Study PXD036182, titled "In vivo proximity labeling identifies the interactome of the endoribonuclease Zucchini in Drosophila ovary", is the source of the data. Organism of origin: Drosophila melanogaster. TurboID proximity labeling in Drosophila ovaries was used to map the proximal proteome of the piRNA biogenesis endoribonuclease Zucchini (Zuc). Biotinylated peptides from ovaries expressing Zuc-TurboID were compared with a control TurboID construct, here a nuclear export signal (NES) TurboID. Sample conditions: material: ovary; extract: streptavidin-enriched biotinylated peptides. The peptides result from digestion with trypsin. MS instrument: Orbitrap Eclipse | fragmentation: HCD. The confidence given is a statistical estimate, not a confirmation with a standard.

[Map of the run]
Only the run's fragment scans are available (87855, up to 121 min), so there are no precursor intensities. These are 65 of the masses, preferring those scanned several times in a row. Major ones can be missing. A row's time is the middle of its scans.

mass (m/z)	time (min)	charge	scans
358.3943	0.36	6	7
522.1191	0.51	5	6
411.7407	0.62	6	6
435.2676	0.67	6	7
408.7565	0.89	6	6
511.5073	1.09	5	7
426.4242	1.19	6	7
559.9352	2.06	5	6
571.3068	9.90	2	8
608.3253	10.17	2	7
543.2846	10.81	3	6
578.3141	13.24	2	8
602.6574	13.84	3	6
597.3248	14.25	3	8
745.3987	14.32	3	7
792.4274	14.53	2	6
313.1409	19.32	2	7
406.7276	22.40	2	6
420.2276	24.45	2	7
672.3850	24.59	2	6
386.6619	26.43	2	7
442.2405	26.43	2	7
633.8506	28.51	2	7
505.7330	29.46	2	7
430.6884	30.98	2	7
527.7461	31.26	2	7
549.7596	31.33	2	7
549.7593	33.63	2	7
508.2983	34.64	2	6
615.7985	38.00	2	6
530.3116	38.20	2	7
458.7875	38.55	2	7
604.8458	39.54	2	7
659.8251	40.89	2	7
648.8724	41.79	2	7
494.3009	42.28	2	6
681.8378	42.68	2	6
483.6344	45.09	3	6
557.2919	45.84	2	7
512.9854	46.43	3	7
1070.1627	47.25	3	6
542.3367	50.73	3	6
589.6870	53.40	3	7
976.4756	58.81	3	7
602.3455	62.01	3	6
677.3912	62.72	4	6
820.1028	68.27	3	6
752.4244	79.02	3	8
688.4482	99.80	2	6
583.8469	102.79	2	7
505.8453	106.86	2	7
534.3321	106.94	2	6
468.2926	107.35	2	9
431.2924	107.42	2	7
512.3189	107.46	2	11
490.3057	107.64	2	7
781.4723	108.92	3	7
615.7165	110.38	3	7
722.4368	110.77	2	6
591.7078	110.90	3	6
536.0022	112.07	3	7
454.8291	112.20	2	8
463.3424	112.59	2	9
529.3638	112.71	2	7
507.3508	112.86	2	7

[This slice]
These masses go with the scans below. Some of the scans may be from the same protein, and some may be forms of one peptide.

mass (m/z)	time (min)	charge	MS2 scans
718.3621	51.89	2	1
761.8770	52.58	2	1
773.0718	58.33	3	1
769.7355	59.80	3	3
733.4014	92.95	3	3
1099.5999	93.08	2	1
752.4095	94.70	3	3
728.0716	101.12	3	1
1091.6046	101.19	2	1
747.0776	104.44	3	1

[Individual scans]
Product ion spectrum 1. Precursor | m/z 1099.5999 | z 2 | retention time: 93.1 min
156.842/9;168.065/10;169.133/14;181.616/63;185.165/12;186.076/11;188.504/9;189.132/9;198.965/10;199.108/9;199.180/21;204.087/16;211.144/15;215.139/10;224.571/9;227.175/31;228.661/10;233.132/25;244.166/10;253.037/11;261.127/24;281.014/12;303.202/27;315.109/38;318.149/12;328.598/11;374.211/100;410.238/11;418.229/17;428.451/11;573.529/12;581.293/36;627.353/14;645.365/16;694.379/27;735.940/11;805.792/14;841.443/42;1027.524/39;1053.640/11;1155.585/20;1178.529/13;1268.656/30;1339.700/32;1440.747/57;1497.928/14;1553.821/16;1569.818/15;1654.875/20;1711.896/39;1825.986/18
Best match: IIM[Oxidation]IGTLTALQWFIYDGVK
Assignment confidence: 99%
Protein: Phosphate carrier protein, mitochondrial (Mpcp2, Q0E8E8)
Peak annotations: 199.180 a2 | 215.139 internal-TL | 227.175 b2 | 233.132 internal-IM[Oxidation]-CO | 261.127 internal-IM[Oxidation] | 303.202 y3 | 318.149 internal-M[Oxidation]IG | 374.211 b3 | 418.229 y4 | 581.293 y5 | 627.353 b6-H2O | 645.365 b6 | 694.379 y6 | 841.443 y7 | 1027.524 y8 | 1155.585 y9 | 1268.656 y10 | 1339.700 y11 | 1440.747 y12 | 1553.821 y13 | 1654.875 y14 | 1711.896 y15

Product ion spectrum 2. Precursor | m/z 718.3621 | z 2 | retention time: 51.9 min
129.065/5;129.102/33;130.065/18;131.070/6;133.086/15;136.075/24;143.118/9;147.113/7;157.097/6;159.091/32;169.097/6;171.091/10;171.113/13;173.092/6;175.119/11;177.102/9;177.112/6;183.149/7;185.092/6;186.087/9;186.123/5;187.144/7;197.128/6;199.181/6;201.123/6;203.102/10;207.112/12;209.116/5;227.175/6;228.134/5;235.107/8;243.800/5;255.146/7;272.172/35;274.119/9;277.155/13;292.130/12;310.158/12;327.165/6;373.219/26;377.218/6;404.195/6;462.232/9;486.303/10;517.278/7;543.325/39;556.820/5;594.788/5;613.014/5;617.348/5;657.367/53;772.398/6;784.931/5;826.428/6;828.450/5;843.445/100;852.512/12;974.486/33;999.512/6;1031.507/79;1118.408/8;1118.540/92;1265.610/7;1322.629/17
Best match: LGFSGMWNGLTPR
Assignment confidence: 99%
Protein: Phosphate carrier protein, mitochondrial (Mpcp2, Q0E8E8)
Peak annotations: 143.118 a2 | 159.091 immonium W | 171.113 b2 | 175.119 y1 | 207.112 internal-FS-CO | 235.107 internal-FS | 255.146 y2-NH3 | 272.172 y2 | 274.119 internal-GFS-H2O | 292.130 internal-GFS | 373.219 y3 | 462.232 b5 | 486.303 y4 | 543.325 y5 | 657.367 y6 | 843.445 y7 | 974.486 y8 | 1031.507 y9 | 1118.540 y10 | 1265.610 y11 | 1322.629 y12

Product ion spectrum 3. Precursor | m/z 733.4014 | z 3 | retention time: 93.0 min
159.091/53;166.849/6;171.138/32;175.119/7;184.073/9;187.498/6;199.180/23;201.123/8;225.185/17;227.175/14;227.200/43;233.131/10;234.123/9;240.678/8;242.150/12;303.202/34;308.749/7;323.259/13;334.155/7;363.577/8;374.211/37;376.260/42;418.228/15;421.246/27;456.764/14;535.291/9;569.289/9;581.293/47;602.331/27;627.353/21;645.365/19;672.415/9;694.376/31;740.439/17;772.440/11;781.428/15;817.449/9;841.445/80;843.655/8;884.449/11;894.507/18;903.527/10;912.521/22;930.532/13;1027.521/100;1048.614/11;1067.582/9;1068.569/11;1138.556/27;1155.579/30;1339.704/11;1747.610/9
Same neutral mass as scan 1, at another charge and at about the same time. The peaks in common include that scan's y3, y4, y5, y6, y7, y8, y9 and y11.
Best match: IIM[Oxidation]IGTLTALQWFIYDGVK
Assignment confidence: 99%
Protein: Phosphate carrier protein, mitochondrial (Mpcp2, Q0E8E8)
Peak annotations: 159.091 immonium W | 199.180 a2 | 227.175 b2 | 242.150 internal-LQ | 303.202 y3 | 334.155 internal-WF | 374.211 b3 | 418.228 y4 | 569.289 y9-H2O^2 | 581.293 y5 | 627.353 b6-H2O | 645.365 b6 | 694.376 y6 | 740.439 b7-H2O | 841.445 y7 | 912.521 b9-H2O | 930.532 b9 | 1027.521 y8 | 1138.556 y9-NH3 | 1155.579 y9 | 1339.704 y11

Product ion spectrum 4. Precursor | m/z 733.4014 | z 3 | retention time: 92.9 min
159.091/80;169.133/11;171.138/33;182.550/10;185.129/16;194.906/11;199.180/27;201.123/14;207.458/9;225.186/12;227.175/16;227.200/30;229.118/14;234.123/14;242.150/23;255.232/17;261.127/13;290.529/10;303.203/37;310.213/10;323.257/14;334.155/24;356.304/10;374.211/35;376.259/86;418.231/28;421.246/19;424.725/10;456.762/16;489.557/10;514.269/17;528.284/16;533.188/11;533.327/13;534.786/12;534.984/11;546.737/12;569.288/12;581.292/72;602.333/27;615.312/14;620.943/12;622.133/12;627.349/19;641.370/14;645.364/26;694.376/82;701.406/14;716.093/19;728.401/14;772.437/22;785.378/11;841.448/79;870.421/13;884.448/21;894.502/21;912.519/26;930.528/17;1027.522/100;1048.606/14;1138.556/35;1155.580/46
The same precursor as scan 3 and at about the same time. Shared peaks include that scan's b9, y3, y4, y5, y6, y7, y8 and y9.
Best match: IIM[Oxidation]IGTLTALQWFIYDGVK
Assignment confidence: 99%
Protein: Phosphate carrier protein, mitochondrial (Mpcp2, Q0E8E8)
Peak annotations: 159.091 immonium W | 185.129 internal-AL | 199.180 a2 | 227.175 b2 | 242.150 internal-LQ | 261.127 internal-IM[Oxidation] | 303.203 y3 | 310.213 b3-CH4SO | 334.155 internal-WF | 374.211 b3 | 418.231 y4 | 514.269 y8^2 | 569.288 y9-H2O^2 | 581.292 y5 | 627.349 b6-H2O | 645.364 b6 | 694.376 y6 | 841.448 y7 | 912.519 b9-H2O | 930.528 b9 | 1027.522 y8 | 1138.556 y9-NH3 | 1155.580 y9

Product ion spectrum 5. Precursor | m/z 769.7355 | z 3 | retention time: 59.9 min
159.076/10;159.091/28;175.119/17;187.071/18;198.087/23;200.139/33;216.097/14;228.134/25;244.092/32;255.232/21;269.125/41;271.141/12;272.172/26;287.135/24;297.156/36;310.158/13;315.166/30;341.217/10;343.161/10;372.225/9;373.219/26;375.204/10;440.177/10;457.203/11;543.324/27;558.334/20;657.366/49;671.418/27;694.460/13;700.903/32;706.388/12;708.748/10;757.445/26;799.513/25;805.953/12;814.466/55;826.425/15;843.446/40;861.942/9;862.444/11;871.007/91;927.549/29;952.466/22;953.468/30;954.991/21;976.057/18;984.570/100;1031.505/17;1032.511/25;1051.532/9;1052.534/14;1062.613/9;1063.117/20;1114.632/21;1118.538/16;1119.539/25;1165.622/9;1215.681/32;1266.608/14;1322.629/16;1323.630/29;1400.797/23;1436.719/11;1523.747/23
Against scan 2, this peptide measures about 871.48 Da heavier. Shared peaks include scan 2's y1, y2, y3, y5, y7, y9, y10 and y12.
Best match: GASAISVAKSLGFSGMWNGLTPR
Assignment confidence: 99%
Protein: Phosphate carrier protein, mitochondrial (Mpcp2, Q0E8E8)
Peak annotations: 159.091 immonium W | 175.119 y1 | 198.087 b3-H2O | 216.097 b3 | 269.125 b4-H2O | 272.172 y2 | 287.135 b4 | 373.219 y3 | 543.324 y5 | 826.425 y7-NH3 | 843.446 y7 | 1031.505 y9 | 1118.538 y10 | 1322.629 y12

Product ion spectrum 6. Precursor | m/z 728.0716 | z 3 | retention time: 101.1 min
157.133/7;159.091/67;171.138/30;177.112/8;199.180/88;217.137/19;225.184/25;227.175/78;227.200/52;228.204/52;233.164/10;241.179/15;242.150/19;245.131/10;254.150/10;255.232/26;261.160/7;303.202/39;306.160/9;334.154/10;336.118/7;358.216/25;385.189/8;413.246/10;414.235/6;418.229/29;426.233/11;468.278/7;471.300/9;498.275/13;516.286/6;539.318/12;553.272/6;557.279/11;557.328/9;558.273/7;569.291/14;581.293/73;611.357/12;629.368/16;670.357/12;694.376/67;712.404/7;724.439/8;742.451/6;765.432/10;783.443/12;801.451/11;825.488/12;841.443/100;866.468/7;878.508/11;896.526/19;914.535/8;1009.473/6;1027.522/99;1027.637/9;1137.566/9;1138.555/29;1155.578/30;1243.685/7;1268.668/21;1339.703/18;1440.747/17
Against scan 3, this peptide measures about 15.99 Da lighter. Recurring here: that scan's y3, y4, y5, y6, y7, y8, y9 and y11. Shifted by that mass: that scan's b3 to 358.216, b6 to 629.368, b9 to 914.535.
Best match: IIMIGTLTALQWFIYDGVK
Assignment confidence: 99%
Protein: Phosphate carrier protein, mitochondrial (Mpcp2, Q0E8E8)
Peak annotations: 159.091 immonium W | 199.180 a2 | 217.137 internal-IM-CO | 227.175 b2 | 233.164 internal-FI-CO | 242.150 internal-LQ | 245.131 internal-IM | 261.160 internal-FI | 303.202 y3 | 306.160 internal-WF-CO | 334.154 internal-WF | 336.118 internal-YDG | 358.216 b3 | 414.235 internal-TALQ | 418.229 y4 | 471.300 b4 | 569.291 y9-H2O^2 | 581.293 y5 | 611.357 b6-H2O | 629.368 b6 | 670.357 y11^2 | 694.376 y6 | 724.439 b7-H2O | 742.451 b7 | 825.488 b8-H2O | 841.443 y7 | 896.526 b9-H2O | 914.535 b9 | 1027.522 y8 | 1137.566 y9-H2O | 1138.555 y9-NH3 | 1155.578 y9 | 1268.668 y10 | 1339.703 y11 | 1440.747 y12

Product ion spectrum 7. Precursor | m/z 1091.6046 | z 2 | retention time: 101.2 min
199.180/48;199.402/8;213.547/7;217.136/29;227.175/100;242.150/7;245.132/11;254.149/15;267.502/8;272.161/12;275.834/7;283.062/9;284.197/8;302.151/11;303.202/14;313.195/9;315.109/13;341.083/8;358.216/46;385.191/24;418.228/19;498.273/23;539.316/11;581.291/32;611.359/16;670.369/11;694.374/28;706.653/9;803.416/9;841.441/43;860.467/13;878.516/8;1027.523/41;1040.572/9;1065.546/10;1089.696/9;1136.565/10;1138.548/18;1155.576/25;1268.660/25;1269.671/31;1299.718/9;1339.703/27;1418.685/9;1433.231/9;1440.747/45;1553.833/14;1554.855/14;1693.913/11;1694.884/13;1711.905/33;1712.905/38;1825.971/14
Same neutral mass as scan 6, in a different charge state and at about the same time. Recurring here: that scan's y5, y6, y7, y8, y9, y10, y11 and y12.
Best match: IIMIGTLTALQWFIYDGVK
Assignment confidence: 99%
Protein: Phosphate carrier protein, mitochondrial (Mpcp2, Q0E8E8)
Peak annotations: 199.180 a2 | 217.136 internal-IM-CO | 227.175 b2 | 242.150 internal-LQ | 245.132 internal-IM | 254.149 internal-IGT-H2O | 272.161 internal-IGT | 302.151 internal-MIG | 303.202 y3 | 358.216 b3 | 418.228 y4 | 581.291 y5 | 611.359 b6-H2O | 694.374 y6 | 841.441 y7 | 1027.523 y8 | 1138.548 y9-NH3 | 1155.576 y9 | 1268.660 y10 | 1269.671 y10 iso1 | 1339.703 y11 | 1440.747 y12 | 1553.833 y13 | 1694.884 y15-NH3 | 1711.905 y15 | 1712.905 y15 iso1

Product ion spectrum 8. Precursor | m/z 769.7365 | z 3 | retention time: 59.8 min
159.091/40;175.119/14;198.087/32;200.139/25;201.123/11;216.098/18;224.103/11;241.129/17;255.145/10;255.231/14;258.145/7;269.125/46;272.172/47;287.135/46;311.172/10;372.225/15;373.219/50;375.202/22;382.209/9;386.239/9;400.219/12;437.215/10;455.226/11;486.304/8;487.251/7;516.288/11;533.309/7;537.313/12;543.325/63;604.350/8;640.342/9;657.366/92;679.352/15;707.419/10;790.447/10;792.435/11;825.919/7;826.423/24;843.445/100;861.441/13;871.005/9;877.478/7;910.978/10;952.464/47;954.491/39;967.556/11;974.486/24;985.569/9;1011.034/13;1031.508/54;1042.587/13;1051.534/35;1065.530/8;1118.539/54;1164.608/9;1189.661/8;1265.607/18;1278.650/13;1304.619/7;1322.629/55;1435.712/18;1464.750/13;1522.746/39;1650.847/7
The same precursor as scan 5 and at about the same time. The peaks in common include that scan's y1, y2, y3, y5, y7, y9, y10 and y12.
Best match: GASAISVAKSLGFSGMWNGLTPR
Assignment confidence: 99%
Protein: Phosphate carrier protein, mitochondrial (Mpcp2, Q0E8E8)
Peak annotations: 159.091 immonium W | 175.119 y1 | 198.087 b3-H2O | 200.139 internal-AK | 201.123 internal-IS | 216.098 b3 | 255.145 y2-NH3 | 258.145 internal-SVA | 269.125 b4-H2O | 272.172 y2 | 287.135 b4 | 372.225 a5 | 373.219 y3 | 382.209 b5-H2O | 386.239 internal-SVAK | 400.219 b5 | 486.304 y4 | 487.251 b6 | 543.325 y5 | 640.342 y6-NH3 | 825.919 b17^2 | 826.423 y7-NH3 | 843.445 y7 | 861.441 y16^2 | 910.978 y17^2 | 954.491 y18^2 | 967.556 b11-H2O | 974.486 y8 | 985.569 b11 | 1011.034 y19^2 | 1031.508 y9 | 1042.587 b12 | 1118.539 y10 | 1189.661 b13 | 1265.607 y11 | 1304.619 y12-H2O | 1322.629 y12 | 1435.712 y13 | 1464.750 b16 | 1522.746 y14

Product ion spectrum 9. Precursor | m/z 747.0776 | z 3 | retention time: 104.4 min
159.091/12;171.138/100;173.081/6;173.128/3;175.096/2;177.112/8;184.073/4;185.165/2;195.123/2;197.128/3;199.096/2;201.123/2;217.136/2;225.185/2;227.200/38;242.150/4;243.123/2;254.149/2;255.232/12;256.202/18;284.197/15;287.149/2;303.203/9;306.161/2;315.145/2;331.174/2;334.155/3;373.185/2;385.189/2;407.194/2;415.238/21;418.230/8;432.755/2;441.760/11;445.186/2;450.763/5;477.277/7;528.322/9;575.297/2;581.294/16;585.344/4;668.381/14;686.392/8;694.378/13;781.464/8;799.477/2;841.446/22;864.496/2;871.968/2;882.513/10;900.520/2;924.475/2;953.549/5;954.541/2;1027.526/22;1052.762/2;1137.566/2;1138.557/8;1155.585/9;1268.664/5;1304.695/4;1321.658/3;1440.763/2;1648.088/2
Relative to scan 7, this peptide measures about 57.02 Da heavier. The peaks in common include that scan's y4, y5, y6, y7, y8, y9, y10 and y12. Moved by the same mass: that scan's b2 to 284.197, b3 to 415.238.
Best match: [Carbamidomethyl]-IIMIGTLTALQWFIYDGVK
Assignment confidence: 70%
Other contenders: something else (prob. 30%)
Protein: Phosphate carrier protein, mitochondrial (Mpcp2, Q0E8E8), if the peptide is right
Peak annotations: 159.091 immonium W | 242.150 internal-LQ | 256.202 a2 | 284.197 b2 | 287.149 internal-QW-CO | 303.203 y3 | 306.161 internal-WF-CO | 315.145 internal-QW | 334.155 internal-WF | 415.238 b3 | 418.230 y4 | 528.322 b4 | 575.297 internal-LQWF | 581.294 y5 | 585.344 b5 | 668.381 b6-H2O | 686.392 b6 | 694.378 y6 | 781.464 b7-H2O | 799.477 b7 | 841.446 y7 | 882.513 b8-H2O | 900.520 b8 | 953.549 b9-H2O | 1027.526 y8 | 1137.566 y9-H2O | 1138.557 y9-NH3 | 1155.585 y9 | 1268.664 y10 | 1440.763 y12

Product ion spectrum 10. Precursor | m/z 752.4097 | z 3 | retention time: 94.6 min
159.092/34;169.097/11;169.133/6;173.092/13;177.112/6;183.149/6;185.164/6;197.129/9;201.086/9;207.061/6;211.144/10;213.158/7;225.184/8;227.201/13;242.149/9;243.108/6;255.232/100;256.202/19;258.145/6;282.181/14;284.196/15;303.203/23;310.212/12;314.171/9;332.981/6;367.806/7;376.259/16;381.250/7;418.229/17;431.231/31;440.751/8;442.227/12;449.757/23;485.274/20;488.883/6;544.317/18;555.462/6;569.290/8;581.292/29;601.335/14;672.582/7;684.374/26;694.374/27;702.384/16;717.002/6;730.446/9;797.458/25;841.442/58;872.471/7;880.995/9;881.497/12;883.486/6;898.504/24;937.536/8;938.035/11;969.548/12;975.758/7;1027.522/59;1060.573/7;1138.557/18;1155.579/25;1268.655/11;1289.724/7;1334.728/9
Compared with scan 1, this peptide measures about 57.02 Da heavier. Recurring here: scan 1's y3, y4, y5, y6, y7, y8, y9 and y10. Shifted by that mass: scan 1's b2 to 284.196, b3 to 431.231, b6 to 702.384.
Best match: [Carbamidomethyl]-IIM[Oxidation]IGTLTALQWFIYDGVK
Assignment confidence: 70%
Other contenders: something else (prob. 30%)
Protein: Phosphate carrier protein, mitochondrial (Mpcp2, Q0E8E8), if the peptide is right
Peak annotations: 159.092 immonium W | 173.092 internal-TA | 242.149 internal-LQ | 256.202 a2 | 284.196 b2 | 303.203 y3 | 418.229 y4 | 431.231 b3 | 544.317 b4 | 569.290 y9-H2O^2 | 581.292 y5 | 601.335 b5 | 684.374 b6-H2O | 694.374 y6 | 702.384 b6 | 797.458 b7-H2O | 841.442 y7 | 898.504 b8-H2O | 969.548 b9-H2O | 1027.522 y8 | 1138.557 y9-NH3 | 1155.579 y9 | 1268.655 y10

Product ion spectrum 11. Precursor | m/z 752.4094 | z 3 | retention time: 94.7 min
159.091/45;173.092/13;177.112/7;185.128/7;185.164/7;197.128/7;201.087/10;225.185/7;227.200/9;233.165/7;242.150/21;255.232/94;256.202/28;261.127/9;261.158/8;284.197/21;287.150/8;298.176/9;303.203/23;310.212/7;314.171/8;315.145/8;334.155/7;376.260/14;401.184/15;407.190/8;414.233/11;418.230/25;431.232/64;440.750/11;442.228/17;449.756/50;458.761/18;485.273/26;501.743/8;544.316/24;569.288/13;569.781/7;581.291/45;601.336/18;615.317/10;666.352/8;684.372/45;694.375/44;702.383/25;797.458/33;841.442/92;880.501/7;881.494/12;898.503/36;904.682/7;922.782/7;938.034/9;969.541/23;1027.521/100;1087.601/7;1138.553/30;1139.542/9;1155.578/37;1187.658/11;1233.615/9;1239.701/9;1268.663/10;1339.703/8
Relative to scan 1, this peptide measures about 57.02 Da heavier. Shared peaks include that scan's y4, y5, y6, y7, y8, y9, y10 and y11. Moved by the same mass: that scan's b2 to 284.197, b3 to 431.232, b6 to 702.383.
Best match: [Carbamidomethyl]-IIM[Oxidation]IGTLTALQWFIYDGVK
Assignment confidence: 70%
Other contenders: something else (prob. 30%)
Protein: Phosphate carrier protein, mitochondrial (Mpcp2, Q0E8E8), if the peptide is right
Peak annotations: 159.091 immonium W | 173.092 internal-TA | 185.128 internal-AL | 233.165 internal-FI-CO | 242.150 internal-LQ | 256.202 a2 | 261.127 internal-IM[Oxidation] | 261.158 internal-FI | 284.197 b2 | 287.150 internal-QW-CO | 303.203 y3 | 315.145 internal-QW | 334.155 internal-WF | 414.233 internal-TALQ | 418.230 y4 | 431.232 b3 | 544.316 b4 | 569.288 y9-H2O^2 | 569.781 y9-NH3^2 | 581.291 y5 | 601.336 b5 | 684.372 b6-H2O | 694.375 y6 | 702.383 b6 | 797.458 b7-H2O | 841.442 y7 | 898.503 b8-H2O | 969.541 b9-H2O | 1027.521 y8 | 1138.553 y9-NH3 | 1155.578 y9 | 1268.663 y10 | 1339.703 y11

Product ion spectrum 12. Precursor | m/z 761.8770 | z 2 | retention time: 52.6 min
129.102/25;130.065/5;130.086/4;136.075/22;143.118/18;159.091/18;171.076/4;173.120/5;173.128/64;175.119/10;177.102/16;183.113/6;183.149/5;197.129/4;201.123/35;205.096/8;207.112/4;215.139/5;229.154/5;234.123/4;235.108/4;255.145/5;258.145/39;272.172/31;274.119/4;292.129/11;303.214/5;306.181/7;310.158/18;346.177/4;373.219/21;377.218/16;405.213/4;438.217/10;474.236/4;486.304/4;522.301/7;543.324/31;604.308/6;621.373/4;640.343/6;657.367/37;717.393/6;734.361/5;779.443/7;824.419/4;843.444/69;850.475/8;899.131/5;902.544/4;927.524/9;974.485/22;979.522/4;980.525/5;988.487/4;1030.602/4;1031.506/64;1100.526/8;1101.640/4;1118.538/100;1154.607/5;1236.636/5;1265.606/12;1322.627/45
Against scan 2, the neutral mass is about 87.03 Da heavier. The peaks in common include scan 2's y5, y6, y7, y8, y9, y10, y11 and y12. Shifted by that mass: scan 2's b2 to 258.145 (b3 here).
Best match: SLGFSGMWNGLTPR
Assignment confidence: 99%
Protein: Phosphate carrier protein, mitochondrial (Mpcp2, Q0E8E8)
Peak annotations: 159.091 immonium W | 173.128 a2 | 175.119 y1 | 177.102 internal-GF-CO | 183.113 b2-H2O | 197.129 internal-LT-H2O | 201.123 b2 | 205.096 internal-GF | 207.112 internal-FS-CO | 215.139 internal-LT | 235.108 internal-FS | 255.145 y2-NH3 | 258.145 b3 | 272.172 y2 | 274.119 internal-GFS-H2O | 292.129 internal-GFS | 373.219 y3 | 377.218 a4 | 405.213 b4 | 474.236 b5-H2O | 486.304 y4 | 543.324 y5 | 640.343 y6-NH3 | 657.367 y6 | 843.444 y7 | 974.485 y8 | 1031.506 y9 | 1100.526 y10-H2O | 1118.538 y10 | 1265.606 y11 | 1322.627 y12

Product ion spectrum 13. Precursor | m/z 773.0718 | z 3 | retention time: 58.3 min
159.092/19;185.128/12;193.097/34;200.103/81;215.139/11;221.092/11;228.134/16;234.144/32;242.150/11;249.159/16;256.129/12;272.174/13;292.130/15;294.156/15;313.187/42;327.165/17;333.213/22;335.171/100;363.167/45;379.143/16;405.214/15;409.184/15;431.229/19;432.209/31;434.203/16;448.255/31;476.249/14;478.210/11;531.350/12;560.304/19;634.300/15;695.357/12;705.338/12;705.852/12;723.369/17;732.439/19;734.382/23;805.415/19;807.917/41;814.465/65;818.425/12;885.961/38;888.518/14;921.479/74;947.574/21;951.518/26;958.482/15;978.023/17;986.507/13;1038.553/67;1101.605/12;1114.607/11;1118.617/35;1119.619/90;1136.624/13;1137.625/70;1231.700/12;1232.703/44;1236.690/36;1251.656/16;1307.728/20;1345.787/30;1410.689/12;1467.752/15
Best match: AAGYIAGVFC[Carbamidomethyl]AVVSHPADVVVSK
Assignment confidence: 99%
Protein: Phosphate carrier protein, mitochondrial (Mpcp2, Q0E8E8)
Peak annotations: 185.128 internal-IA | 193.097 internal-GY-CO | 200.103 b3 | 221.092 internal-GY | 228.134 internal-AGV | 234.144 y2 | 242.150 internal-IAG | 292.130 internal-AGY | 333.213 y3 | 335.171 a4 | 363.167 b4 | 379.143 internal-FC[Carbamidomethyl]A | 405.214 internal-AGYI | 448.255 a5 | 476.249 b5 | 478.210 internal-VFC[Carbamidomethyl]A | 531.350 y5 | 734.382 y14^2 | 807.917 y15^2 | 814.465 y8 | 885.961 y17^2 | 921.479 y18^2 | 951.518 y9 | 978.023 y19^2 | 1038.553 y10 | 1119.619 y11-H2O | 1137.625 y11 | 1236.690 y12 | 1307.728 y13 | 1467.752 y14

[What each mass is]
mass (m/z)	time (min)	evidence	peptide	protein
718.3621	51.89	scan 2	LGFSGMWNGLTPR	Mpcp2
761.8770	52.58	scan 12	SLGFSGMWNGLTPR	Mpcp2
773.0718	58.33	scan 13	AAGYIAGVFC[Carbamidomethyl]AVVSHPADVVVSK	Mpcp2
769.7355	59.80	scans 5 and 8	GASAISVAKSLGFSGMWNGLTPR	Mpcp2
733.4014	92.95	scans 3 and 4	IIM[Oxidation]IGTLTALQWFIYDGVK	Mpcp2
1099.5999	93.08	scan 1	IIM[Oxidation]IGTLTALQWFIYDGVK	Mpcp2
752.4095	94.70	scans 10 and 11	[Carbamidomethyl]-IIM[Oxidation]IGTLTALQWFIYDGVK (uncertain)	Mpcp2, if the peptide is right
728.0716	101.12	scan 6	IIMIGTLTALQWFIYDGVK	Mpcp2
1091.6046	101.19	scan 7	IIMIGTLTALQWFIYDGVK	Mpcp2
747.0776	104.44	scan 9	[Carbamidomethyl]-IIMIGTLTALQWFIYDGVK (uncertain)	Mpcp2, if the peptide is right

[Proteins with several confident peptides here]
- Scans 1, 2, 3, 4, 5, 6, 7, 8, 12 and 13: 5 peptides of Phosphate carrier protein, mitochondrial (Mpcp2, Q0E8E8). These scans cover residues 265-287 and 293-334 of its 356 residues. Scans 9, 10 and 11 may belong here too.